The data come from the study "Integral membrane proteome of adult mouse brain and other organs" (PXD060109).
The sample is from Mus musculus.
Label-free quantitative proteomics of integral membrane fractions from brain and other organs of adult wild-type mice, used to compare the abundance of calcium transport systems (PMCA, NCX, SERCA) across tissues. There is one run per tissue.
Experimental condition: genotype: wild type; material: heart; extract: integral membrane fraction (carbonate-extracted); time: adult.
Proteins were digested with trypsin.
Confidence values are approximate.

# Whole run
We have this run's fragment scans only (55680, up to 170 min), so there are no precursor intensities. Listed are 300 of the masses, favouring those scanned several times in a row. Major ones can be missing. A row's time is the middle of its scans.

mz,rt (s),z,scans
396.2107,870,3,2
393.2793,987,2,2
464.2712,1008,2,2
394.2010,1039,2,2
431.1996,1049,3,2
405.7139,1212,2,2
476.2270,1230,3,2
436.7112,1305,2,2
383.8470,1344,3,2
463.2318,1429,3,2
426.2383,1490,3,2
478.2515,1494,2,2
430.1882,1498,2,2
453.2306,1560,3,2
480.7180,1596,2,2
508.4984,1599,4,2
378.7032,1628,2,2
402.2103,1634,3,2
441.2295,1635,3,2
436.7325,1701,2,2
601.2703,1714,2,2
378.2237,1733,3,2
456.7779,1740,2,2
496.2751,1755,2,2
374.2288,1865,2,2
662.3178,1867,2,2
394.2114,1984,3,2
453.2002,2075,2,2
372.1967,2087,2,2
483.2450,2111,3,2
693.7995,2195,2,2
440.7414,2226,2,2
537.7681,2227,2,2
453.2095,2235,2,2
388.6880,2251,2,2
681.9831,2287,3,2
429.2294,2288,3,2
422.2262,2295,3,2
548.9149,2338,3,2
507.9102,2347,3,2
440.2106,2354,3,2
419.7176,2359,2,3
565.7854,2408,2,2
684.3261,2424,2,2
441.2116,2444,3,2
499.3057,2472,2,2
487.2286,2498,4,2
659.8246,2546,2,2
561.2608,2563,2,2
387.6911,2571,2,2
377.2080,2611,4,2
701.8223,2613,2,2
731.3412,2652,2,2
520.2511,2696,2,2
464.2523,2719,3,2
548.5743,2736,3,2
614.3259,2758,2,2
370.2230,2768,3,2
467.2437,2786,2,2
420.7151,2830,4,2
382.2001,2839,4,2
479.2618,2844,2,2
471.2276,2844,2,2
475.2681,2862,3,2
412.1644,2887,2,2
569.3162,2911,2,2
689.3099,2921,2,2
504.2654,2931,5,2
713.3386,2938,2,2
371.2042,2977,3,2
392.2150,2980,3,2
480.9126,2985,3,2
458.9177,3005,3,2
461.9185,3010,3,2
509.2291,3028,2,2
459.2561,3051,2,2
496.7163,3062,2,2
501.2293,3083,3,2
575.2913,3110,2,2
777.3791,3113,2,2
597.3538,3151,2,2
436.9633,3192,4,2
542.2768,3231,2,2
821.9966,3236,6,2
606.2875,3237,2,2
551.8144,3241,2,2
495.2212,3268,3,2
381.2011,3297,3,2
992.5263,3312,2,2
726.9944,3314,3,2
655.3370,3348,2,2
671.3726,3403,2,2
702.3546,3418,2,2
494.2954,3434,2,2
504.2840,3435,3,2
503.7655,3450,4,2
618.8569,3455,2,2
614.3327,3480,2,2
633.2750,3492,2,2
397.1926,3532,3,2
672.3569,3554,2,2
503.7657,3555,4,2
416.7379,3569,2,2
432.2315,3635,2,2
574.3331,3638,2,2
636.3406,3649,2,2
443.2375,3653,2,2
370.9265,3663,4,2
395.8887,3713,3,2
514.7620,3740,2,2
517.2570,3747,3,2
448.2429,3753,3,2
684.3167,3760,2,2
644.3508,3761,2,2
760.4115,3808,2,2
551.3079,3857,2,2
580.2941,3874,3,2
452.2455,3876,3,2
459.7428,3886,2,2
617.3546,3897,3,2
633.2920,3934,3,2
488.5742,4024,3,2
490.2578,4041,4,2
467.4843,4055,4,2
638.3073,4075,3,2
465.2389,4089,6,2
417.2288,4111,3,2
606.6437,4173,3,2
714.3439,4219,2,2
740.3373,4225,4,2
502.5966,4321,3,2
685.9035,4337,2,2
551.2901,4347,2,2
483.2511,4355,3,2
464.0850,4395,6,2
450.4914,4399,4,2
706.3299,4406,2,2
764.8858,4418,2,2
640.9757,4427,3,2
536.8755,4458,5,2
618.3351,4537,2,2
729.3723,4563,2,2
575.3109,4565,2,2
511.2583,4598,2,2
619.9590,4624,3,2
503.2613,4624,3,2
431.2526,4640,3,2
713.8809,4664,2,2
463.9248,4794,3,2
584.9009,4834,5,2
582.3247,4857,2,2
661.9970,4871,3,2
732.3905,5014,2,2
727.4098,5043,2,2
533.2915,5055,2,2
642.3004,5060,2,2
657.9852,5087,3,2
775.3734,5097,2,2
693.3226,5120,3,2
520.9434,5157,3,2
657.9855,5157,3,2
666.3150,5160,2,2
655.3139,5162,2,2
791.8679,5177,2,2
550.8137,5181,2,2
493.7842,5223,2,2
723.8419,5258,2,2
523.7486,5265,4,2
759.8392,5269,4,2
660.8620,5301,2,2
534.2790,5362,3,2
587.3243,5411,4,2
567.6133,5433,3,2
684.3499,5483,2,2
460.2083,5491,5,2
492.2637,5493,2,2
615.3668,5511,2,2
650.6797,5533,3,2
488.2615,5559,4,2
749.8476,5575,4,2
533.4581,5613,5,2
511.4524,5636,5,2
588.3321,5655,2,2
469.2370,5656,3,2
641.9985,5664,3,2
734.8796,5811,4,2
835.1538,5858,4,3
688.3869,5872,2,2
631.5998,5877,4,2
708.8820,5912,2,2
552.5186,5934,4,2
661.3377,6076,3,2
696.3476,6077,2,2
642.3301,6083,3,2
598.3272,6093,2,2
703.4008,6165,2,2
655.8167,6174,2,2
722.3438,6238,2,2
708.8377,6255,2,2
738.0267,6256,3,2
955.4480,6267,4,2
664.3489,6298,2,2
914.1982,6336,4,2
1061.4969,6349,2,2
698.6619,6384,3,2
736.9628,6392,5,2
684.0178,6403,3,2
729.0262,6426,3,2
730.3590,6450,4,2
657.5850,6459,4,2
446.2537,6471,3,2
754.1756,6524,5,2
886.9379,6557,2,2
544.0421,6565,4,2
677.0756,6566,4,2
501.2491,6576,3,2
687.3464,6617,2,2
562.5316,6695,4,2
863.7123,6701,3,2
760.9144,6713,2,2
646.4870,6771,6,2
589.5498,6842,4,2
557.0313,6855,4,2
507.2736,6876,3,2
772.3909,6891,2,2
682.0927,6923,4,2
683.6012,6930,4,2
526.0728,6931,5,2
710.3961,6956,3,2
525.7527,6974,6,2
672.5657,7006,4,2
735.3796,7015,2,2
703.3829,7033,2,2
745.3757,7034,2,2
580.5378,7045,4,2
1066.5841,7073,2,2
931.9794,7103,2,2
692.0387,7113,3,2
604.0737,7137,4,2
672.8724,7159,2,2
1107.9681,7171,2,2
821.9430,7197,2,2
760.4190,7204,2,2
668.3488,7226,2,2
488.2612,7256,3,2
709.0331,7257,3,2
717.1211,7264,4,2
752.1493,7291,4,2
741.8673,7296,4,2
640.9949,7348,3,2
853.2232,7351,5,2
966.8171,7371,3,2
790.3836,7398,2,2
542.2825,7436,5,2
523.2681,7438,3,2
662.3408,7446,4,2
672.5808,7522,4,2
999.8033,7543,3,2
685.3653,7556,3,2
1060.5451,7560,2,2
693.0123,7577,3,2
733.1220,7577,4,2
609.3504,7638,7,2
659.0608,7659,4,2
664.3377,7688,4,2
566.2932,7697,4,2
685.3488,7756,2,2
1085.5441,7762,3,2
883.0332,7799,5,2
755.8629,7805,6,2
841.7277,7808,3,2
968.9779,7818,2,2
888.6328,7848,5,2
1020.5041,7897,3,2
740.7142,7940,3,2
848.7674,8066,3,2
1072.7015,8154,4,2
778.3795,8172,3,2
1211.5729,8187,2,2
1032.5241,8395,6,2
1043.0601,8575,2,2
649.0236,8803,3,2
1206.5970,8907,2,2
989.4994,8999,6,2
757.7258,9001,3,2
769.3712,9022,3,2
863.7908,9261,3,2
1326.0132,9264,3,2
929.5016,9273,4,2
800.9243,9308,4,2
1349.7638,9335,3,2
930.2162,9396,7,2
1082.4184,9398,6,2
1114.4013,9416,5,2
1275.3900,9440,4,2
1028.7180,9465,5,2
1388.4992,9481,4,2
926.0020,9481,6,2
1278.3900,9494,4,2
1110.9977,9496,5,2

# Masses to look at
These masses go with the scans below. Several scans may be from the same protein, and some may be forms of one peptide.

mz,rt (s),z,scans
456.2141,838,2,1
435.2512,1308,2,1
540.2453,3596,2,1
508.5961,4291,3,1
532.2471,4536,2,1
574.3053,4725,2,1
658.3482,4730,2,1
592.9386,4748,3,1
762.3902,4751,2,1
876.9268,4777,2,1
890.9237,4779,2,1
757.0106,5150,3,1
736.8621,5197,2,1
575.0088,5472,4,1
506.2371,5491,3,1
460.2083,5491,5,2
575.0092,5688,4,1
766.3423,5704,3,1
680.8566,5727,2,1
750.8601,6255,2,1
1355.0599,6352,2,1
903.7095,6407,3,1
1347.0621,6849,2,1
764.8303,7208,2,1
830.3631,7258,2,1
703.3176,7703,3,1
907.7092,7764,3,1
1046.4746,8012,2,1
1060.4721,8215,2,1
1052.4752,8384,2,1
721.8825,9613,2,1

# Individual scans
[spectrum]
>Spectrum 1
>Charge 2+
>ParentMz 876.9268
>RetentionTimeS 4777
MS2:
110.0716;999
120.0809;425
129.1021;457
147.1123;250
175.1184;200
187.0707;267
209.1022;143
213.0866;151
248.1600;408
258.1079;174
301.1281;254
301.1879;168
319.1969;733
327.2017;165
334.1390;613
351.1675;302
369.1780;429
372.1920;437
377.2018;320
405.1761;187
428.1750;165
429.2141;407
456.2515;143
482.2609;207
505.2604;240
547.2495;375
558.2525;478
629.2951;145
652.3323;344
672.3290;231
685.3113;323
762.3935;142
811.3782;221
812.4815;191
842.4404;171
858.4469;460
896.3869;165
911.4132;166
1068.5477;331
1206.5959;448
Peptide candidates:
* GGDPTKEPEPVVHYDI, good
Protein: NADH dehydrogenase [ubiquinone] 1 beta subcomplex subunit 8, mitochondrial (Ndufb8, Q9D6J5)
Identified fragments:
immonium H 110.07
b12 1206.60
y4 547.25
y9 1068.55
b7 685.31
b13^2 672.33
b15^2 811.38
y7 842.44
b9 911.41
internal PTK 327.20
b5 428.18
y13^2 762.39

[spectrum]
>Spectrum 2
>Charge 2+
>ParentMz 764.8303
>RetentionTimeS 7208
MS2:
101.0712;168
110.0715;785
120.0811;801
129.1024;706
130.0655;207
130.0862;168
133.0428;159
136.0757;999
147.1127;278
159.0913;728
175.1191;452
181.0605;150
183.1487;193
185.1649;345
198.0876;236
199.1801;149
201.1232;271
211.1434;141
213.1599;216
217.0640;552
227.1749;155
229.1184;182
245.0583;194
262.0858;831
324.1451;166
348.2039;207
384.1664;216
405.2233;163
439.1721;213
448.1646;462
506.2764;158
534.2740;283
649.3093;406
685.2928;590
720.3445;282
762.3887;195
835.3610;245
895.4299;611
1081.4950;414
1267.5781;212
Peptide candidates:
* M[Oxidation]NWGEPIHWDLD, fair
Protein: NADH dehydrogenase [ubiquinone] 1 beta subcomplex subunit 8, mitochondrial (Ndufb8, Q9D6J5), if the peptide is right
Identified fragments:
b2 262.09
immonium H 110.07
immonium W 159.09
y7 895.43
y5 685.29
b3 448.16
y9 1081.50
internal PIHWD 649.31
b2-CH4SO 198.09
b3-CH4SO 384.17
internal HWD 439.17
y10 1267.58
internal PIH 348.20
internal PIHWDL 762.39
b2-NH3 245.06
y2-H2O 229.12

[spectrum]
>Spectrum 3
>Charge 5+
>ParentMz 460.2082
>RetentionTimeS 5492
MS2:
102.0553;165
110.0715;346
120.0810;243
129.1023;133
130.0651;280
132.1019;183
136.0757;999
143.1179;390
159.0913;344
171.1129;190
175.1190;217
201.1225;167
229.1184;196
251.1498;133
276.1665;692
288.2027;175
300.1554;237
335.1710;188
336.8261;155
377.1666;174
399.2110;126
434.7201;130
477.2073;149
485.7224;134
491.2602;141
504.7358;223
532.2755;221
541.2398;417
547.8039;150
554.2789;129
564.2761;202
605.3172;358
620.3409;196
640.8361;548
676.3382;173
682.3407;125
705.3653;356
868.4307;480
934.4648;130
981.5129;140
Peptide candidates:
* SQHERDPWYQWDHS[Formyl]ELR, tentative
Protein: NADH dehydrogenase [ubiquinone] 1 beta subcomplex subunit 8, mitochondrial (Ndufb8, Q9D6J5), if the peptide is right
Identified fragments:
immonium Y 136.08
y8-NH3^2 541.24
immonium H 110.07
immonium W 159.09
y4 532.28
y1 175.12
y5^2 335.17
y2 288.20
b6^2 377.17
immonium E 102.06
y7-NH3^2 477.21
y7^2 485.72

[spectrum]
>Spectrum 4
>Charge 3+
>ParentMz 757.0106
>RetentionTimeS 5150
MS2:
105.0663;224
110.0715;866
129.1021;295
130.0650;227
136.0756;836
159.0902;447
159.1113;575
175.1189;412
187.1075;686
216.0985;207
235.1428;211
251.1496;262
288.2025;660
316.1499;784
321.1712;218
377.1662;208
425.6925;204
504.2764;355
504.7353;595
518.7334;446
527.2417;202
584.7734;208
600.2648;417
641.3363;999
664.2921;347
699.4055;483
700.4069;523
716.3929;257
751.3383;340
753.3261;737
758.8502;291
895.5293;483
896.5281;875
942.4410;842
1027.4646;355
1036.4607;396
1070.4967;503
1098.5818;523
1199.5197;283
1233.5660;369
Peptide candidates:
* SQHERDPWYQWDHSELR, firm
Protein: NADH dehydrogenase [ubiquinone] 1 beta subcomplex subunit 8, mitochondrial (Ndufb8, Q9D6J5)
Identified fragments:
y5 641.34
immonium H 110.07
y7 942.44
immonium Y 136.08
b6 753.33
y2 288.20
y8 1070.50
immonium W 159.09
b8^2 518.73
b9^2 600.26
y1 175.12
b8 1036.46
y9 1233.57
y4 504.28
y15^2 1027.46
b10^2 664.29
p-NH3^3 751.34
y11^2 758.85
b9 1199.52
y5^2 321.17
b6^2 377.17
b2 216.10
b7^2 425.69
y8-NH3^2 527.24

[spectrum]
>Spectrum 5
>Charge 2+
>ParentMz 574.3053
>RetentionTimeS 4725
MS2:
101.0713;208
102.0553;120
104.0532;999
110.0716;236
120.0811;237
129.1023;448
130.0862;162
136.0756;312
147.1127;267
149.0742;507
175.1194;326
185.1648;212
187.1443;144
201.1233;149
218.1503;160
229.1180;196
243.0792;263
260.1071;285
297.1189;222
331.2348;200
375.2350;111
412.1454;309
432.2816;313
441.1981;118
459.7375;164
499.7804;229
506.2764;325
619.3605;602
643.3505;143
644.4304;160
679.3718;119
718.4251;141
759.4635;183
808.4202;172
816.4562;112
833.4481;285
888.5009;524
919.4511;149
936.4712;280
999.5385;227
Peptide candidates:
* MQEDLVTLAK, firm
Protein: Voltage-dependent calcium channel subunit alpha-2/delta-1 (Cacna2d1, O08532)
Identified fragments:
immonium M 104.05
y8 888.50
y1-H2O 129.10
y4 432.28
b2 260.11
y1 147.11
b2-NH3 243.08
y9-H2O^2 499.78
y9-NH3 999.54
immonium Q 101.07
y3 331.23
y7 759.46
y1-NH3 130.09
y2 218.15
y6 644.43
y2-NH3 201.12
immonium E 102.06

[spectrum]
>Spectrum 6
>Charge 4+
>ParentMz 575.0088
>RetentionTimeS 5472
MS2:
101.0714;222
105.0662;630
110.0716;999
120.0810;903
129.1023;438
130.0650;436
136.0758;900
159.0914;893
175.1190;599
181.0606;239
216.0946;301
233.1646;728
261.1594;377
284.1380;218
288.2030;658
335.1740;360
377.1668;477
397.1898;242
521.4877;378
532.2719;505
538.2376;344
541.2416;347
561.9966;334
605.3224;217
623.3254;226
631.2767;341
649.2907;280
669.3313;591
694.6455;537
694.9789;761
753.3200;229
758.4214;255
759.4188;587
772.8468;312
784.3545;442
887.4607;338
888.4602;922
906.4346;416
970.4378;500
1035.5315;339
Relative to scan 4, the neutral mass is about 28.00 Da heavier. Recurring here: scan 4's b2, b6, b6^2, y1 and y2. Shifted by that mass, divided by the ion's charge: scan 4's y4 to 532.27, y5 to 669.33, y7 to 970.44, y11^2 to 772.85.
Peptide candidates:
* SQHERDPWYQWDHS[Formyl]ELR, good
Protein: NADH dehydrogenase [ubiquinone] 1 beta subcomplex subunit 8, mitochondrial (Ndufb8, Q9D6J5)
Identified fragments:
immonium H 110.07
immonium Y 136.08
immonium W 159.09
y15^3 isotope 694.98
y2 288.20
y1 175.12
y5 669.33
y15^3 694.65
y4 532.27
y7 970.44
b6^2 377.17
y6 784.35
y8-NH3^2 541.24
internal HERD 538.24
y9^2 631.28
y11^2 772.85
b2 216.09
b6 753.32
immonium Q 101.07
internal PW 284.14

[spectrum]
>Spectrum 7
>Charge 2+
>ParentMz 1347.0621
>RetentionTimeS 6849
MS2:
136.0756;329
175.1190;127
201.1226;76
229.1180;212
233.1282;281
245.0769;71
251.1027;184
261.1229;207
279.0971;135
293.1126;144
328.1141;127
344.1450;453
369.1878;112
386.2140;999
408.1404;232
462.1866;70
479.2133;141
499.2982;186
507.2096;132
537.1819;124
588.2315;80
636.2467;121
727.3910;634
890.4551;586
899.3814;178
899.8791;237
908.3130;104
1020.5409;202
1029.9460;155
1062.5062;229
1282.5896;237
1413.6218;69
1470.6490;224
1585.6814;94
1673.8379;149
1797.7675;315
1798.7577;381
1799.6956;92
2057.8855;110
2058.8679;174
Peptide candidates:
* VEDYEPYPDDGMGYGDYPMLPNR, firm
Protein: NADH dehydrogenase [ubiquinone] 1 beta subcomplex subunit 8, mitochondrial (Ndufb8, Q9D6J5)
Identified fragments:
y3 386.21
y6 727.39
y7 890.46
b3 344.15
y16 isotope 1798.76
immonium Y 136.08
y16 1797.77
internal PY-CO 233.13
y11 1282.59
y16^2 isotope 899.88
internal EDY 408.14
y9 1062.51
y13 1470.65
b2 229.12
internal PY 261.12
y4 499.30
internal DY-CO 251.10
y16^2 899.38
internal YE 293.11
a4 479.21
internal DY 279.10
b4 507.21
internal PDD 328.11
y1 175.12
internal EDYE 537.18
b5 636.25
y3-NH3 369.19
y18 2057.89
y14 1585.68
internal PYPDD 588.23
a2 201.12
internal ED 245.08
y12 1413.62

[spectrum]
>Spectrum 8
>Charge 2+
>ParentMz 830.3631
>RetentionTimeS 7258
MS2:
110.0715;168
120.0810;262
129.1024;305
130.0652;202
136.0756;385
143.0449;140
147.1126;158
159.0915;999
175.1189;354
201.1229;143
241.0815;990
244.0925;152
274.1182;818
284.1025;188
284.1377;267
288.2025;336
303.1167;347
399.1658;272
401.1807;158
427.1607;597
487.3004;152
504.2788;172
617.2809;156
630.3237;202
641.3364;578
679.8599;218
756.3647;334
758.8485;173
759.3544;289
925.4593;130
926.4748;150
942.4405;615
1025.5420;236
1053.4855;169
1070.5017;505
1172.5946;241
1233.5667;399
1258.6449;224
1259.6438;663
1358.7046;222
Compared with scan 4, the neutral mass is about 609.30 Da lighter. Shared peaks include scan 4's y1, y2, y4, y5, y7, y8, y9 and y11^2. Moved by the same mass: scan 4's b8 to 427.16 (b3 here).
Peptide candidates:
* [Formyl]-DPWYQWDHSELR, good
Protein: NADH dehydrogenase [ubiquinone] 1 beta subcomplex subunit 8, mitochondrial (Ndufb8, Q9D6J5)
Identified fragments:
immonium W 159.09
b2 241.08
y7 942.44
b3 427.16
y5 641.34
y8 1070.50
y9 1233.57
immonium Y 136.08
y1 175.12
y2 288.20
y6 756.36
y11^2 isotope 759.35
a3 399.17
internal PW 284.14
y11^2 758.85
y4 504.28
immonium H 110.07
y9^2 617.28

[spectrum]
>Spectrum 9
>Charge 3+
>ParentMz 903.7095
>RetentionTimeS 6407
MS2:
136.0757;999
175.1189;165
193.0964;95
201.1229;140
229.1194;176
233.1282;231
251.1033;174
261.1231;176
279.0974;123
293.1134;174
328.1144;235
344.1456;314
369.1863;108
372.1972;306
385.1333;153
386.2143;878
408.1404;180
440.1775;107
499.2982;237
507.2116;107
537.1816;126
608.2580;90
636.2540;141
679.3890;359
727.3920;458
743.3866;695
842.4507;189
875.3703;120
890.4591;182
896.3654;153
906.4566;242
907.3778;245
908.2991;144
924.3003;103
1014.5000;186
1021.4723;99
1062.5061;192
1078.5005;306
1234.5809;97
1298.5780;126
Relative to scan 7, the neutral mass is about 16.00 Da heavier. The peaks in common include that scan's b2, b3, b4, b5, y1, y3 and y4. Moved by the same mass, divided by the ion's charge: that scan's y6 to 743.39, y7 to 906.46, y9 to 1078.50, y11 to 1298.58, y16^2 to 907.38.
Peptide candidates:
* VEDYEPYPDDGMGYGDYPM[Oxidation]LPNR, firm
Protein: NADH dehydrogenase [ubiquinone] 1 beta subcomplex subunit 8, mitochondrial (Ndufb8, Q9D6J5)
Identified fragments:
immonium Y 136.08
y3 386.21
y6 743.39
y6-CH4SO 679.39
b3 344.15
y6^2 372.20
y9 1078.50
y16^2 907.38
y7 906.46
y4 499.30
internal PDD 328.11
internal PY-CO 233.13
y7-CH4SO 842.45
y9-CH4SO 1014.50
internal EDY 408.14
internal PY 261.12
b2 229.12
internal DY-CO 251.10
internal YE 293.11
y1 175.12
internal PDDG 385.13
b7 896.37
b5 636.25
a2 201.12
internal EDYE 537.18
y11 1298.58
internal DY 279.10
y3-NH3 369.19
b4 507.21
y8 1021.47
y11-CH4SO 1234.58
a5 608.26

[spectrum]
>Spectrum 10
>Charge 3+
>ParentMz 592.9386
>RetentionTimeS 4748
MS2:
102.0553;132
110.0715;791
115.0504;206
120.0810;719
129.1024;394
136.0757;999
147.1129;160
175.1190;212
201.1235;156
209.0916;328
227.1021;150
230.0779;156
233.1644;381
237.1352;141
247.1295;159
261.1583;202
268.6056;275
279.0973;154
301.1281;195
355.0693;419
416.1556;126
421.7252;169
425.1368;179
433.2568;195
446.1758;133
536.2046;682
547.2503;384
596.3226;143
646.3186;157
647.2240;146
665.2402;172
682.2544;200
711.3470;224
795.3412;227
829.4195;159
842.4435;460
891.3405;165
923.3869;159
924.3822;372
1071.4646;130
Peptide candidates:
* GGDPTKEPEPVVHYDI and an aluminium ion in place of three protons (+23.958 Da), position not fixed by the fragments, tentative
Protein: NADH dehydrogenase [ubiquinone] 1 beta subcomplex subunit 8, mitochondrial (Ndufb8, Q9D6J5), if the peptide is right
Identified fragments:
immonium Y 136.08
immonium H 110.07
y7 842.44
y4 547.25
internal PVVHYD 711.35
b2 115.05
internal PVVH 433.26
y7^2 421.73
y2 247.13
y5 646.32
b3 230.08
internal PVVHY 596.32
immonium E 102.06
internal HYD 416.16

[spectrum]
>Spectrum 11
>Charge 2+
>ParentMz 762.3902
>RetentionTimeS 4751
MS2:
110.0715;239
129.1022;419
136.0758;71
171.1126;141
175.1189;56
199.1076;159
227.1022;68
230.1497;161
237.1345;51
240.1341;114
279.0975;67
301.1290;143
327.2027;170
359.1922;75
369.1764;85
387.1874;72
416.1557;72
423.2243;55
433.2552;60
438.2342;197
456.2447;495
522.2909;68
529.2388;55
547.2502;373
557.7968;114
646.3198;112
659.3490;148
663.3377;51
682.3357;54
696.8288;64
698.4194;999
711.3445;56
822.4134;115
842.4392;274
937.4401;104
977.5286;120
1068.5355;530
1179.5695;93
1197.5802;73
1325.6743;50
Relative to scan 1, the neutral mass is about 229.07 Da lighter. The peaks in common include that scan's y4, y7 and y9. Moved by the same mass, divided by the ion's charge: that scan's b5 to 199.11 (b2 here), b7 to 456.24 (b4 here), b9 to 682.34 (b6 here), b12 to 977.53 (b9 here), b13^2 to 557.80 (b10^2 here).
Peptide candidates:
* PTKEPEPVVHYDI, firm
Protein: NADH dehydrogenase [ubiquinone] 1 beta subcomplex subunit 8, mitochondrial (Ndufb8, Q9D6J5)
Identified fragments:
y9 1068.54
b4 456.24
y4 547.25
y7 842.44
immonium H 110.07
b4-H2O 438.23
b3 327.20
internal TK 230.15
b2 199.11
internal PEPVVH 659.35
internal HY 301.13
a2 171.11
b9 977.53
b10^2 557.80
y5 646.32
y10-H2O 1179.57
internal TKE 359.19
y10 1197.58
internal HYD 416.16
immonium Y 136.08
internal EP 227.10
internal PEPVV 522.29
internal YD 279.10
internal PVVH 433.26
internal PVVHYD 711.34
y4-H2O 529.24
internal PEPV 423.22
b6 682.34
y11^2 663.34
internal VH 237.13
y11 1325.67

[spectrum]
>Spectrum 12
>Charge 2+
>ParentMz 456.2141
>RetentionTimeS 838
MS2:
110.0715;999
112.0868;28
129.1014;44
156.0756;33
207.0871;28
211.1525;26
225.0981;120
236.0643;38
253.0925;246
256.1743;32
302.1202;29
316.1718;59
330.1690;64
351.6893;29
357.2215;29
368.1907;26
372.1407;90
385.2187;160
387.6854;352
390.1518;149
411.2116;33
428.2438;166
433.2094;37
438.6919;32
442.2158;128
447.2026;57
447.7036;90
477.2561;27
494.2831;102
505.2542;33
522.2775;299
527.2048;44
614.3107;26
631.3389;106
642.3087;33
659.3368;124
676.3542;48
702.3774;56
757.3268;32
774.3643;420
Peptide candidates:
* DHHHTHK, good
Protein: Histidine-rich glycoprotein (Hrg, Q9ESB3)
Identified fragments:
immonium H 110.07
y4 522.28
b2 253.09
y3 385.22
b3 390.15
y5 659.34
a2 225.10
p-NH3^2 447.70
b3-H2O 372.14
y5^2 330.17
b4 527.20
y1-H2O 129.10
y5-NH3 642.31
y4-NH3 505.25
y3-NH3 368.19

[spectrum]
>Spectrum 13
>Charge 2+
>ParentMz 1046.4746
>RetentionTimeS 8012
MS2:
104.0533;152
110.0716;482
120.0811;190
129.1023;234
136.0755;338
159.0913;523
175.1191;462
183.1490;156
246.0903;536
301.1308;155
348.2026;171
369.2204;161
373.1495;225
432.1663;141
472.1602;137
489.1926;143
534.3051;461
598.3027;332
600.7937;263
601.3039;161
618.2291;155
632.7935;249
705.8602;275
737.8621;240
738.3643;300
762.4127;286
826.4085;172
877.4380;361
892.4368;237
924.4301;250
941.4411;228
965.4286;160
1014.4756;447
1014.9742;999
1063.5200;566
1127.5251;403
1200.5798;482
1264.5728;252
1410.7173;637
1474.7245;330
Peptide candidates:
* MNWGEPIHWDLDM[Oxidation]YIR, firm
Protein: NADH dehydrogenase [ubiquinone] 1 beta subcomplex subunit 8, mitochondrial (Ndufb8, Q9D6J5)
Identified fragments:
p-CH4SO^2 isotope 1014.97
y11-CH4SO 1410.72
y8-CH4SO 1063.52
b2 246.09
immonium W 159.09
y9-CH4SO 1200.58
immonium H 110.07
y1 175.12
y4-CH4SO 534.31
p-CH4SO^2 1014.48
y8 1127.53
y7-CH4SO 877.44
immonium Y 136.08
y4 598.30
y11 1474.72
y11^2 isotope 738.36
y6-CH4SO 762.41
y11-CH4SO^2 705.86
y9-CH4SO^2 600.79
y9 1264.57
y9^2 632.79
y11^2 737.86
y7 941.44
internal WGE 373.15
y6 826.41
internal PIH 348.20
b8 965.43
internal NW 301.13
b5 618.23
immonium M 104.05
b4 489.19
b3 432.17
b4-NH3 472.16

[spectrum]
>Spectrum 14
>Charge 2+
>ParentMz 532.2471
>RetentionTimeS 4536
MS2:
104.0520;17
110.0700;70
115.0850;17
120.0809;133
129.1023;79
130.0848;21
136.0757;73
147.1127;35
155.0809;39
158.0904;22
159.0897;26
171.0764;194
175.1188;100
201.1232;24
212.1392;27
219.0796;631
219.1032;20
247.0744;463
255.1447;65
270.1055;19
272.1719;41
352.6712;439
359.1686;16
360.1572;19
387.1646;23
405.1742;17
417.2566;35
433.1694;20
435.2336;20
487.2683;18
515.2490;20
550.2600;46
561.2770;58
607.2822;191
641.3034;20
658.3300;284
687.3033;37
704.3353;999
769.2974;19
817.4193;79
Peptide candidates:
* DMLPGS[Formyl]YPR, good
Protein: NADH dehydrogenase [ubiquinone] 1 beta subcomplex subunit 8, mitochondrial (Ndufb8, Q9D6J5)
Identified fragments:
y6 704.34
a2 219.08
b2 247.07
y6^2 352.67
y5 607.28
y1 175.12
y7 817.42
immonium Y 136.08
y2-NH3 255.14
y4 550.26
y2 272.17
internal PG 155.08
y6-NH3 687.30
y1-NH3 158.09
y3 435.23
internal PGS[Formyl]Y 433.17
b3 360.16
internal PGS[Formyl] 270.11
immonium M 104.05

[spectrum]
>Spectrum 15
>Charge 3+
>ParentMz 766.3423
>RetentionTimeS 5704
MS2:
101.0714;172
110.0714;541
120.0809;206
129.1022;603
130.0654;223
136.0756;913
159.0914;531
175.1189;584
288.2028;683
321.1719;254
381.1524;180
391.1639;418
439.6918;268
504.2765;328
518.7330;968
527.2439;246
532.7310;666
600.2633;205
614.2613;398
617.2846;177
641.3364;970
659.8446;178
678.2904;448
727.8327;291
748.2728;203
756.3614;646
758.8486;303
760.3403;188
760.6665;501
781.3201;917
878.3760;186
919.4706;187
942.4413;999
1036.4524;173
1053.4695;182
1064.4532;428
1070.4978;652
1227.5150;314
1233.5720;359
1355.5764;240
Against scan 4, the neutral mass is about 28.00 Da heavier. The peaks in common include scan 4's y2, y4, y5, y5^2, y7, y8, y9 and y11^2. Shifted by that mass, divided by the ion's charge: that scan's b6 to 781.32, b6^2 to 391.16, b7^2 to 439.69, b8 to 1064.45, b8^2 to 532.73.
Peptide candidates:
* [Formyl]-SQHERDPWYQWDHSELR, fair
* S[Formyl]QHERDPWYQWDHSELR, speculative
Protein: NADH dehydrogenase [ubiquinone] 1 beta subcomplex subunit 8, mitochondrial (Ndufb8, Q9D6J5)
Identified fragments (first sequence):
y7 942.44
y5 641.34
b6 781.32
immonium Y 136.08
y2 288.20
b8^2 532.73
y8 1070.50
y6 756.36
y1 175.12
immonium H 110.07
immonium W 159.09
p-NH3^3 760.67
b10^2 678.29
b8 1064.45
b6^2 391.16
b9^2 614.26
y9 1233.57
y4 504.28
b9 1227.52
y11^2 758.85
b7^2 439.69
y5^2 321.17
y8-NH3^2 527.24
b10 1355.58
p-H2O^3 760.34
b7 878.38
y8-NH3 1053.47
b3 381.15
y9^2 617.28
a8 1036.45
immonium Q 101.07

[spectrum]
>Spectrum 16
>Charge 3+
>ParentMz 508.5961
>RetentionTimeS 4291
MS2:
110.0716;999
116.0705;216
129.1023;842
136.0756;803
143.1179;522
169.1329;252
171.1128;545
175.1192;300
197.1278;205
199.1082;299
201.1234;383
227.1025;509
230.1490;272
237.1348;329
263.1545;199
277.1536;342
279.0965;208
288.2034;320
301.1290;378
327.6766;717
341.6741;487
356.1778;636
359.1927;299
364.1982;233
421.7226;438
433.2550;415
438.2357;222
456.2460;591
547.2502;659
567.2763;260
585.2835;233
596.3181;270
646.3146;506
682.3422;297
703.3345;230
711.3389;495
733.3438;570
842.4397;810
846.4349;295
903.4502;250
Same neutral mass as scan 11, in a different charge state, but 8 min earlier. Recurring here: scan 11's b2, b4, b6, y4, y5 and y7.
Peptide candidates:
* PTKEPEPVVHYDI, firm
Protein: NADH dehydrogenase [ubiquinone] 1 beta subcomplex subunit 8, mitochondrial (Ndufb8, Q9D6J5)
Identified fragments:
immonium H 110.07
y7 842.44
immonium Y 136.08
y4 547.25
b4 456.25
a2 171.11
internal EP 227.10
y5 646.31
b6^2 341.67
y7^2 421.72
internal PVVH 433.26
internal HY 301.13
b5^2 277.15
internal VH 237.13
internal TKE 359.19
b2 199.11
b6 682.34
internal TK 230.15
internal PVVHY 596.32
internal PV-CO 169.13
y6-H2O^2 364.20
b4-H2O 438.24
internal YD 279.10
internal PV 197.13

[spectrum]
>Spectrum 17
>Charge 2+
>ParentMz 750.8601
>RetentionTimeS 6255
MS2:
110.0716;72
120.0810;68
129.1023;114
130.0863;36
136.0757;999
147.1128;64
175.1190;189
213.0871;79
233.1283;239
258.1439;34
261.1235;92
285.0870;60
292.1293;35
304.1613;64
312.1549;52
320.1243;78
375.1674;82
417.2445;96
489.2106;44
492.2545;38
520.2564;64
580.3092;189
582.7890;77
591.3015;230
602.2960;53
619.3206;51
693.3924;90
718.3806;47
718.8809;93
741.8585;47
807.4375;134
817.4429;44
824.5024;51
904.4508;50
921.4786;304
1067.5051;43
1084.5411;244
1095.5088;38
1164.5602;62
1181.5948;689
Peptide candidates:
* [Formyl]-QYPYNNLYLER, good
Protein: NADH dehydrogenase [ubiquinone] 1 beta subcomplex subunit 8, mitochondrial (Ndufb8, Q9D6J5)
Identified fragments:
immonium Y 136.08
y9 1181.59
y7 921.48
y8 1084.54
internal YP-CO 233.13
y9^2 591.30
y1 175.12
y4 580.31
y6 807.44
y3 417.24
internal YP 261.12
y5 693.39
internal PYN 375.17
b2 320.12
y9-NH3^2 582.79
y2 304.16
y9-NH3 1164.56
internal PYNNL 602.30
y7-NH3 904.45
p-H2O^2 741.86
internal PYNN 489.21
a2 292.13

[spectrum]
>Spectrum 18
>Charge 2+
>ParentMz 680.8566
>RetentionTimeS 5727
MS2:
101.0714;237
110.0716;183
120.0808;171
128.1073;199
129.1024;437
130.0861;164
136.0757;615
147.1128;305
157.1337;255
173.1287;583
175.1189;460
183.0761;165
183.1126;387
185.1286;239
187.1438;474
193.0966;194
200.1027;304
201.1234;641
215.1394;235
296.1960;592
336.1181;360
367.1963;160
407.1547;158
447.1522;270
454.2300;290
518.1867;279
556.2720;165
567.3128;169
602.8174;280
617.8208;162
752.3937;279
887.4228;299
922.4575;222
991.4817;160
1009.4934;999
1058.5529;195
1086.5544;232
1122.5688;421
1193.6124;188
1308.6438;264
Peptide candidates: unassigned

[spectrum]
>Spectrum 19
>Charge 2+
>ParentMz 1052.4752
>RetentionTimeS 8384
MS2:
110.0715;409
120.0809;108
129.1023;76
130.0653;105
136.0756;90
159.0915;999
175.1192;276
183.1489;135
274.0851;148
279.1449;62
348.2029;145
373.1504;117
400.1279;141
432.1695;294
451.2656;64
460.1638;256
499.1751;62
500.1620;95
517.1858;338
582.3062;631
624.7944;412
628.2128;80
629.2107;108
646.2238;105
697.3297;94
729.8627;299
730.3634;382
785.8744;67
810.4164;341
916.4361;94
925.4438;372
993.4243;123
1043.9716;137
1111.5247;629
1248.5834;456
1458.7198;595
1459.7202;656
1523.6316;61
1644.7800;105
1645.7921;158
Peptide candidates:
* [Formyl]-MNWGEPIHWDLDMYIR, fair
Protein: NADH dehydrogenase [ubiquinone] 1 beta subcomplex subunit 8, mitochondrial (Ndufb8, Q9D6J5), if the peptide is right
Identified fragments:
immonium W 159.09
y11 isotope 1459.72
y4 582.31
y8 1111.52
y11 1458.72
y9 1248.58
y9^2 624.79
immonium H 110.07
y11^2 isotope 730.36
y7 925.44
y6 810.42
b4 517.19
y11^2 729.86
a3 432.17
y1 175.12
b3 460.16
y13 isotope 1645.79
b2 274.09
internal PIH 348.20
b8 993.42
internal WGE 373.15
b5 646.22
y13 1644.78
b4-NH3 500.16
y5 697.33
immonium Y 136.08
b5-H2O 628.21
y12-NH3^2 785.87
y3 451.27
b4-H2O 499.18

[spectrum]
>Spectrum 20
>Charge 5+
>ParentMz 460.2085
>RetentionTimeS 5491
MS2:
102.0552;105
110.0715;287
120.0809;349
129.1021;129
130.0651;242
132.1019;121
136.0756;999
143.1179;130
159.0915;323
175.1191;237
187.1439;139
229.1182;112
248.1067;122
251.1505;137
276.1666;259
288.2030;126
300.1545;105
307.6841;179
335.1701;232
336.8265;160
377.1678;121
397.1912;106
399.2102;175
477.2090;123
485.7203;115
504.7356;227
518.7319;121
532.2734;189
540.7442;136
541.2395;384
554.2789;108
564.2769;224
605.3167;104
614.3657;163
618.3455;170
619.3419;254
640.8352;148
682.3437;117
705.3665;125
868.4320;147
Peptide candidates:
* SQHERDPWYQWDHS[Formyl]ELR, tentative
Protein: NADH dehydrogenase [ubiquinone] 1 beta subcomplex subunit 8, mitochondrial (Ndufb8, Q9D6J5), if the peptide is right
Identified fragments:
immonium Y 136.08
y8-NH3^2 541.24
immonium W 159.09
immonium H 110.07
y1 175.12
y5^2 335.17
y4 532.27
y8-H2O^2 540.74
y2 288.20
y7-NH3^2 477.21
b6^2 377.17
b8^2 518.73
y7^2 485.72
immonium E 102.06

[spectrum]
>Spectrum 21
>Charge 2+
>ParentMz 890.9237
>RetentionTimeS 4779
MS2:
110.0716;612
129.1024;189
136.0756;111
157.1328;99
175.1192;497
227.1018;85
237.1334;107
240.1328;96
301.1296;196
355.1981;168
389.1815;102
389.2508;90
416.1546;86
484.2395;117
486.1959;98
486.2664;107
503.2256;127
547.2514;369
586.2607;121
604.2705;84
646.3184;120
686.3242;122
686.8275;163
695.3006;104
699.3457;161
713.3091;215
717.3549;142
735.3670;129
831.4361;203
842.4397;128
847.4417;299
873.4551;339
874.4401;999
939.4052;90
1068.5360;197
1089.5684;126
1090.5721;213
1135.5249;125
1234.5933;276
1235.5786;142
Peptide candidates:
* [Formyl]-GGDPTKEPEPVVHYDI, speculative
* GGDPT[Formyl]KEPEPVVHYDI, speculative
Protein: NADH dehydrogenase [ubiquinone] 1 beta subcomplex subunit 8, mitochondrial (Ndufb8, Q9D6J5), if the peptide is right
Identified fragments (first sequence):
immonium H 110.07
y4 547.25
b12 1234.59
b7 713.31
y9 1068.54
internal KEP 355.20
b13^2 isotope 686.83
y7 842.44
b11 1135.52
b13^2 686.32
y5 646.32
internal KEPE 484.24
immonium Y 136.08
b7-H2O 695.30
b9 939.41
internal HYD 416.15

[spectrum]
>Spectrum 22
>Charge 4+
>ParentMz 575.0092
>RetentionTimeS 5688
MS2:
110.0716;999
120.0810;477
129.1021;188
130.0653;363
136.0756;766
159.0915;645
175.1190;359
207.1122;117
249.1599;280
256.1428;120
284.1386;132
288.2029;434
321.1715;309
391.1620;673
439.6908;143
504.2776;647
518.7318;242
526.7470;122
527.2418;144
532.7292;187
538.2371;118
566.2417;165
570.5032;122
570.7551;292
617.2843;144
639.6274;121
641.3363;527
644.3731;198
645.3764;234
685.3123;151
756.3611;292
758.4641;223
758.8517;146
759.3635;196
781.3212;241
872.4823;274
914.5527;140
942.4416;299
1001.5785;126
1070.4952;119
Against scan 4, this peptide measures about 28.00 Da heavier. Recurring here: scan 4's y1, y2, y4, y5, y5^2, y7, y8 and y11^2. Moved by the same mass, divided by the ion's charge: scan 4's b6 to 781.32, b6^2 to 391.16, b7^2 to 439.69, b8^2 to 532.73.
Peptide candidates:
* [Formyl]-SQHERDPWYQWDHSELR, tentative
* S[Formyl]QHERDPWYQWDHSELR, speculative
Protein: NADH dehydrogenase [ubiquinone] 1 beta subcomplex subunit 8, mitochondrial (Ndufb8, Q9D6J5)
Identified fragments (first sequence):
immonium H 110.07
immonium Y 136.08
b6^2 391.16
y4 504.28
immonium W 159.09
y5 641.34
y2 288.20
y1 175.12
y5^2 321.17
y7 942.44
p-NH3^4 570.76
y6 756.36
b6 781.32
b8^2 532.73
y15^3 685.31
y11^2 758.85
y8-NH3^2 527.24
y9^2 617.28
b7^2 439.69
internal PW 284.14
p-H2O^4 570.50
y8-H2O^2 526.75
y14^3 639.63
internal PW-CO 256.14
y8 1070.50
internal HERD 538.24

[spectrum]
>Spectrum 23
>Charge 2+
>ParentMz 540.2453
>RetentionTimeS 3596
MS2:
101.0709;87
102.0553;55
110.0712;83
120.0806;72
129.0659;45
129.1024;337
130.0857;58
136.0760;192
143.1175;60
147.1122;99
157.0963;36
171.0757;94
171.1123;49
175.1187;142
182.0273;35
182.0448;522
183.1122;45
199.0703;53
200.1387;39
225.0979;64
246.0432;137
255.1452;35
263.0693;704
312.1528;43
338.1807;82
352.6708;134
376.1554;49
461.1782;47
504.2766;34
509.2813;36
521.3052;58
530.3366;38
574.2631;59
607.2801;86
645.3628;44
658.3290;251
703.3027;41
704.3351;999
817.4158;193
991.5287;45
Against scan 14, this peptide measures about 16.00 Da heavier. Recurring here: scan 14's y1, y5, y6, y6^2 and y7. Shifted by that mass: that scan's b2 to 263.07, b3 to 376.16.
Peptide candidates:
* DM[Oxidation]LPGS[Formyl]YPR, good
Protein: NADH dehydrogenase [ubiquinone] 1 beta subcomplex subunit 8, mitochondrial (Ndufb8, Q9D6J5)
Identified fragments:
y6 704.34
b2 263.07
y7 817.42
immonium Y 136.08
y1 175.12
y6^2 352.67
y5 607.28
b2-CH4SO 199.07
b3 376.16
b3-CH4SO 312.15
y2-NH3 255.15

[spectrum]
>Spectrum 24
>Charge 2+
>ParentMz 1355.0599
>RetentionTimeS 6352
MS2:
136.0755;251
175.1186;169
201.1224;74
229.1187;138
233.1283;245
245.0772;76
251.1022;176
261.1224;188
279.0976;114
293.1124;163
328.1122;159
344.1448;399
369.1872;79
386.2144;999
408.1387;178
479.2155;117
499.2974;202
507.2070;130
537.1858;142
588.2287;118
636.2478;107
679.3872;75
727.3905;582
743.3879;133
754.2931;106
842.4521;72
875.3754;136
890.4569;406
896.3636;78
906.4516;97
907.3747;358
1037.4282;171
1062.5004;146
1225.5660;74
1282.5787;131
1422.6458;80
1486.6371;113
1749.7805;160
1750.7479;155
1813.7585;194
Same neutral mass as scan 9, in a different charge state. A modification may sit on another residue here, which would move the fragments between the two sites. Shared peaks include that scan's b3, b4, b5, b7, y1, y3, y4 and y16^2.
Peptide candidates:
* VEDYEPYPDDGM[Oxidation]GYGDYPMLPNR, firm
Protein: NADH dehydrogenase [ubiquinone] 1 beta subcomplex subunit 8, mitochondrial (Ndufb8, Q9D6J5)
Identified fragments:
y3 386.21
y6 727.39
y7 890.46
b3 344.14
y16^2 907.37
immonium Y 136.08
internal PY-CO 233.13
y4 499.30
y16 1813.76
internal PY 261.12
internal EDY 408.14
internal DY-CO 251.10
y18^2 1037.43
y1 175.12
internal YE 293.11
internal PDD 328.11
y9 1062.50
b2 229.12
y16-CH4SO^2 875.38
y11 1282.58
b4 507.21
internal PYPDD 588.23
a4 479.22
internal DY 279.10
y13 1486.64
b5 636.25
y13-CH4SO 1422.65
y3-NH3 369.19
b7 896.36
internal ED 245.08
a2 201.12
y10 1225.57

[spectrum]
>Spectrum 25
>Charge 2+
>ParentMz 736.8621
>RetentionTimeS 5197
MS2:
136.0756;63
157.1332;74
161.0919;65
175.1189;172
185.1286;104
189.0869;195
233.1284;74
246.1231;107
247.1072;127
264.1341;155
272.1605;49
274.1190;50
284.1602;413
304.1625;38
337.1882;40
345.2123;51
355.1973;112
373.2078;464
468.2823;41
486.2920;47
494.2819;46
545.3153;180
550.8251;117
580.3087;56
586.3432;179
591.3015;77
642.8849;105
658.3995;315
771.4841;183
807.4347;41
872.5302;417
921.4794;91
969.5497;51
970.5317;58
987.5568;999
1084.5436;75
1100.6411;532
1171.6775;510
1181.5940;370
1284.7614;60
Against scan 17, this peptide measures about 28.00 Da lighter. Shared peaks include that scan's y1, y2, y4, y6, y7, y8, y9 and y9^2.
Peptide candidates:
* QYPYNNLYLER, firm
Protein: NADH dehydrogenase [ubiquinone] 1 beta subcomplex subunit 8, mitochondrial (Ndufb8, Q9D6J5)
Identified fragments:
y9 1181.59
y1 175.12
a2 264.13
y7 921.48
y9^2 591.30
y8 1084.54
immonium Y 136.08
y4 580.31
b2-H2O 274.12
y6 807.43
y2 304.16
Further peaks fit a co-eluting peptide: TSIAIDTIINQKR (2+), giving b2 189.09, b4 373.21, b5 486.29, y4 545.32, y5 658.40, y6 771.48, y7 872.53, y8 987.56, y9 1100.64, y10 1171.68, y11 1284.76

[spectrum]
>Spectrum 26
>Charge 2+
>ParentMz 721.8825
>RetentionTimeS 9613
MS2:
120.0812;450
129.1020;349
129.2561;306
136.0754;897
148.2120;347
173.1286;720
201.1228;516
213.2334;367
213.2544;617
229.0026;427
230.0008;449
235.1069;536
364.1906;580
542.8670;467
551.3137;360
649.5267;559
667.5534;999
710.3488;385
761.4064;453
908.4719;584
Peptide candidates: no reliable match

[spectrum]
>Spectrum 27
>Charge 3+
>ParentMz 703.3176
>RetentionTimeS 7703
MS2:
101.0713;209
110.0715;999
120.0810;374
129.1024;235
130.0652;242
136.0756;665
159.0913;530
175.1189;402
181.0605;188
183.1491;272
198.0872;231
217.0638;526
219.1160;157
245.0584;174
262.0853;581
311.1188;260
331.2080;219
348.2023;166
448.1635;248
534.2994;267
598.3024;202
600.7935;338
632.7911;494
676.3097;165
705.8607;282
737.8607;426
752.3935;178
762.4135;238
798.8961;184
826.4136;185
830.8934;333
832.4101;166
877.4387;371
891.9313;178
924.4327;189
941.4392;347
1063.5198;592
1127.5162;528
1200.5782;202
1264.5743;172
Against scan 13, the neutral mass is about 16.00 Da heavier. Recurring here: that scan's y1, y4, y6, y7, y8, y9, y9^2 and y11^2. Shifted by that mass: scan 13's b2 to 262.09, b3 to 448.16.
Peptide candidates:
* M[Oxidation]NWGEPIHWDLDM[Oxidation]YIR, firm
Protein: NADH dehydrogenase [ubiquinone] 1 beta subcomplex subunit 8, mitochondrial (Ndufb8, Q9D6J5)
Identified fragments:
immonium H 110.07
immonium Y 136.08
y8-CH4SO 1063.52
b2 262.09
immonium W 159.09
y8 1127.52
y9^2 632.79
y11^2 737.86
y1 175.12
y7-CH4SO 877.44
y7 941.44
y9-CH4SO^2 600.79
y13^2 830.89
y11-CH4SO^2 705.86
y4-CH4SO 534.30
b3 448.16
y6-CH4SO 762.41
b2-CH4SO 198.09
y4 598.30
y9-CH4SO 1200.58
y6 826.41
y13-CH4SO^2 798.90
b2-NH3 245.06
y9 1264.57
internal PIH 348.20

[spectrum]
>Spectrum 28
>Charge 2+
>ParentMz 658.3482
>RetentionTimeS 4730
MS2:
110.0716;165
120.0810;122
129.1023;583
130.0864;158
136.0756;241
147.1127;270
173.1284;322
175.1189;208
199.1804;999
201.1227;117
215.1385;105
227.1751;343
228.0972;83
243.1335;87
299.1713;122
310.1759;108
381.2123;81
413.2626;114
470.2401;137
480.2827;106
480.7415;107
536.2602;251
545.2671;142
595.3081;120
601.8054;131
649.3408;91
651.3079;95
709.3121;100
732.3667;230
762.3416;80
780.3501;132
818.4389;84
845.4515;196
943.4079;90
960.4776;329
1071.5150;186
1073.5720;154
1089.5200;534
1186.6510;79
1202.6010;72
Peptide candidates:
* ILEMDDPKAVGK, tentative
Protein: Excitatory amino acid transporter 5 (Slc1a7, Q8JZR4), if the peptide is right
Identified fragments:
a2 199.18
y1-H2O 129.10
y10 1089.52
b2 227.18
y9 960.48
y1 147.11
y10-H2O^2 536.26
y10-H2O 1071.52
y1-NH3 130.09
y10^2 545.27
y11^2 601.81
y9^2 480.74
internal LE-CO 215.14
p-H2O^2 649.34
internal LE 243.13
y11 1202.60

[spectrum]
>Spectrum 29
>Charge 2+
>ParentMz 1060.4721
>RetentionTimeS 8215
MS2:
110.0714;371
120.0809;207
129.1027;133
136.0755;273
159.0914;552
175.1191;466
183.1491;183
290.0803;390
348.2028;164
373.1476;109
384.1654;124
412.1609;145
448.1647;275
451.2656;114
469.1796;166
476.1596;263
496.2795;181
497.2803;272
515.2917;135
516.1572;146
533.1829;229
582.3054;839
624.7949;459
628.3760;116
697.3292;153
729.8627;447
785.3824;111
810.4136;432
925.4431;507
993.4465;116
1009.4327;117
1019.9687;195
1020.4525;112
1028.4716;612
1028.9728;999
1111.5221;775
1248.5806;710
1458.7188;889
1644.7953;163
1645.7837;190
Peptide candidates:
* [Formyl]-M[Oxidation]NWGEPIHWDLDMYIR, good
Protein: NADH dehydrogenase [ubiquinone] 1 beta subcomplex subunit 8, mitochondrial (Ndufb8, Q9D6J5)
Identified fragments:
p-CH4SO^2 isotope 1028.97
y11 1458.72
y4 582.31
y8 1111.52
y9 1248.58
p-CH4SO^2 1028.47
immonium W 159.09
y7 925.44
y1 175.12
y9^2 624.79
y11^2 729.86
y6 810.41
b2 290.08
immonium H 110.07
a3 448.16
immonium Y 136.08
b3 476.16
b4 533.18
b4-CH4SO 469.18
internal PIH 348.20
y13 1644.80
y5 697.33
b4-NH3 516.16
b3-CH4SO 412.16
y3 451.27
y12-H2O^2 785.38
internal WGE 373.15

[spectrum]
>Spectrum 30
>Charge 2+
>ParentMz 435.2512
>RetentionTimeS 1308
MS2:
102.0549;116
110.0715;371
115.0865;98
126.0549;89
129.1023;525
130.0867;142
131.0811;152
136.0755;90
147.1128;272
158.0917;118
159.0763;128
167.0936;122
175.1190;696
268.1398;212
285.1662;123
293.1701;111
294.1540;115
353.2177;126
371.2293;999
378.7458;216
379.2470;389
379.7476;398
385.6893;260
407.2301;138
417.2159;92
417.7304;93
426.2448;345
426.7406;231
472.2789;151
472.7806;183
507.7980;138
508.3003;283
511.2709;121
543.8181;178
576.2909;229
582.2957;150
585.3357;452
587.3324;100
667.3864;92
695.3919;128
Peptide candidates:
* RQEPALR, fair
* REGPAALR, speculative
Protein: Protein FAM110D (Fam110d, Q80X91), if the peptide is right
Identified fragments (first sequence):
y1 175.12
y5 585.34
p-H2O^2 426.24
p-NH3^2 426.74
b2-NH3 268.14
b5 582.30
b6 695.39
b2 285.17
b4 511.27
y1-NH3 158.09
immonium E 102.05
y5^2 293.17
a6 667.39

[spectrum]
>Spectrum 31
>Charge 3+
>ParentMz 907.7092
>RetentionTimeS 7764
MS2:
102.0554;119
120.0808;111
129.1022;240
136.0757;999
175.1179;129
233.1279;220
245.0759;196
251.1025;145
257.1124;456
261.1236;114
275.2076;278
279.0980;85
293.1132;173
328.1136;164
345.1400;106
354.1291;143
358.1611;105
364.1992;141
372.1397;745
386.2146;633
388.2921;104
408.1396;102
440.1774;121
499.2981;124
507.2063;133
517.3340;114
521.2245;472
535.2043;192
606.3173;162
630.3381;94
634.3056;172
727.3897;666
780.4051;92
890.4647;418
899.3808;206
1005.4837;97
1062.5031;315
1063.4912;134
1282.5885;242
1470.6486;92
Relative to scan 7, the neutral mass is about 28.00 Da heavier. Recurring here: that scan's y1, y3, y4, y6, y9, y11, y13 and y16^2. Moved by the same mass: that scan's b2 to 257.11, b3 to 372.14, b4 to 535.20.
Peptide candidates:
* [Formyl]-VEDYEPYPDDGMGYGDYPMLPNR, good
Protein: NADH dehydrogenase [ubiquinone] 1 beta subcomplex subunit 8, mitochondrial (Ndufb8, Q9D6J5)
Identified fragments:
immonium Y 136.08
b3 372.14
y6 727.39
y3 386.21
b2 257.11
y9 1062.50
y11 1282.59
internal PY-CO 233.13
y16^2 899.38
internal ED 245.08
b4 535.20
internal YE 293.11
internal PDD 328.11
internal DY-CO 251.10
b3-H2O 354.13
y6^2 364.20
a4 507.21
y1 175.12
y4 499.30
immonium E 102.06
internal PY 261.12
internal EDY 408.14
y8 1005.48
y5 630.34
y13 1470.65
internal DY 279.10

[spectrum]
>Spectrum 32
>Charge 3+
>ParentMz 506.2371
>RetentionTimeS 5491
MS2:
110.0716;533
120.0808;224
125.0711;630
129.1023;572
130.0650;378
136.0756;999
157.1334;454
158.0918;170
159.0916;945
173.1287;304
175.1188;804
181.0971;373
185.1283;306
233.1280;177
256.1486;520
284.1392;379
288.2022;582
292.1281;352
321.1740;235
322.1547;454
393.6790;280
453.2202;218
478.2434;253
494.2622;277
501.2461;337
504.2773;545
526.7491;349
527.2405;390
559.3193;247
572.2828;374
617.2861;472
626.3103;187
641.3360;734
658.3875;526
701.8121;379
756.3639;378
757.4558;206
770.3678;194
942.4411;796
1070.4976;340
Compared with scan 4, the neutral mass is about 752.32 Da lighter. Recurring here: that scan's y1, y2, y4, y5, y5^2, y7 and y8. Shifted by that mass: that scan's b8 to 284.14 (b2 here).
Peptide candidates:
* PWYQWDHSELR, firm
Protein: NADH dehydrogenase [ubiquinone] 1 beta subcomplex subunit 8, mitochondrial (Ndufb8, Q9D6J5)
Identified fragments:
immonium Y 136.08
immonium W 159.09
y1 175.12
y7 942.44
y5 641.34
y2 288.20
y4 504.28
immonium H 110.07
y9^2 617.29
y8-NH3^2 527.24
y10-NH3^2 701.81
b2 284.14
y6 756.36
internal YQ 292.13
y8-H2O^2 526.75
y8 1070.50
y5^2 321.17
y1-NH3 158.09

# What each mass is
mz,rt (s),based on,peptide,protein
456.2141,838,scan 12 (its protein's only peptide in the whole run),DHHHTHK,Hrg (rests on one peptide)
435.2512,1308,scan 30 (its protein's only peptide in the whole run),RQEPALR (uncertain),"Fam110d, if the peptide is right (rests on one peptide)"
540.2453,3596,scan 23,DM[Oxidation]LPGS[Formyl]YPR,Ndufb8
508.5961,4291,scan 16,PTKEPEPVVHYDI,Ndufb8
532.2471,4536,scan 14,DMLPGS[Formyl]YPR,Ndufb8
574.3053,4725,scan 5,MQEDLVTLAK,Cacna2d1
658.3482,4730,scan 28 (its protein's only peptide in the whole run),ILEMDDPKAVGK (uncertain),"Slc1a7, if the peptide is right (rests on one peptide)"
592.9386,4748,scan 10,GGDPTKEPEPVVHYDI with an aluminium ion in place of three protons (+23.958 Da) (unlocalised) (only a guess),"Ndufb8, if the peptide is right"
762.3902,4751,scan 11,PTKEPEPVVHYDI,Ndufb8
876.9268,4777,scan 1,GGDPTKEPEPVVHYDI,Ndufb8
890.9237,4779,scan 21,[Formyl]-GGDPTKEPEPVVHYDI (only a guess),"Ndufb8, if the peptide is right"
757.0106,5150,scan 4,SQHERDPWYQWDHSELR,Ndufb8
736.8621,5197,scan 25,QYPYNNLYLER,Ndufb8
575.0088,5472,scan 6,SQHERDPWYQWDHS[Formyl]ELR,Ndufb8
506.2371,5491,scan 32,PWYQWDHSELR,Ndufb8
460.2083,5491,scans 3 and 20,SQHERDPWYQWDHS[Formyl]ELR (only a guess),"Ndufb8, if the peptide is right"
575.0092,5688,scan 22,[Formyl]-SQHERDPWYQWDHSELR (site uncertain),Ndufb8
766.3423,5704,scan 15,[Formyl]-SQHERDPWYQWDHSELR (site uncertain),Ndufb8
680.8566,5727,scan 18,not assigned,-
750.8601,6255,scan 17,[Formyl]-QYPYNNLYLER,Ndufb8
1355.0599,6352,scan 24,VEDYEPYPDDGM[Oxidation]GYGDYPMLPNR,Ndufb8
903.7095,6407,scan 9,VEDYEPYPDDGMGYGDYPM[Oxidation]LPNR,Ndufb8
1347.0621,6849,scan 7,VEDYEPYPDDGMGYGDYPMLPNR,Ndufb8
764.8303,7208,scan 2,M[Oxidation]NWGEPIHWDLD (uncertain),"Ndufb8, if the peptide is right"
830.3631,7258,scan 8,[Formyl]-DPWYQWDHSELR,Ndufb8
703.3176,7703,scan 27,M[Oxidation]NWGEPIHWDLDM[Oxidation]YIR,Ndufb8
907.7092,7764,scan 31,[Formyl]-VEDYEPYPDDGMGYGDYPMLPNR,Ndufb8
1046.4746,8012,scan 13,MNWGEPIHWDLDM[Oxidation]YIR,Ndufb8
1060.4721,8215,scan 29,[Formyl]-M[Oxidation]NWGEPIHWDLDMYIR,Ndufb8
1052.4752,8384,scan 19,[Formyl]-MNWGEPIHWDLDMYIR (uncertain),"Ndufb8, if the peptide is right"
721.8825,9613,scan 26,not assigned,-

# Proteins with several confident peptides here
- Scans 1, 4, 6, 7, 8, 9, 11, 13, 14, 15, 16, 17, 22, 23, 24, 25, 27, 29, 31 and 32: 9 peptides of NADH dehydrogenase [ubiquinone] 1 beta subcomplex subunit 8, mitochondrial (Ndufb8, Q9D6J5). These scans cover residues 35-43, 59-114 and 160-186 of its 186 residues. Scans 2, 3, 10, 19, 20 and 21 may belong here too.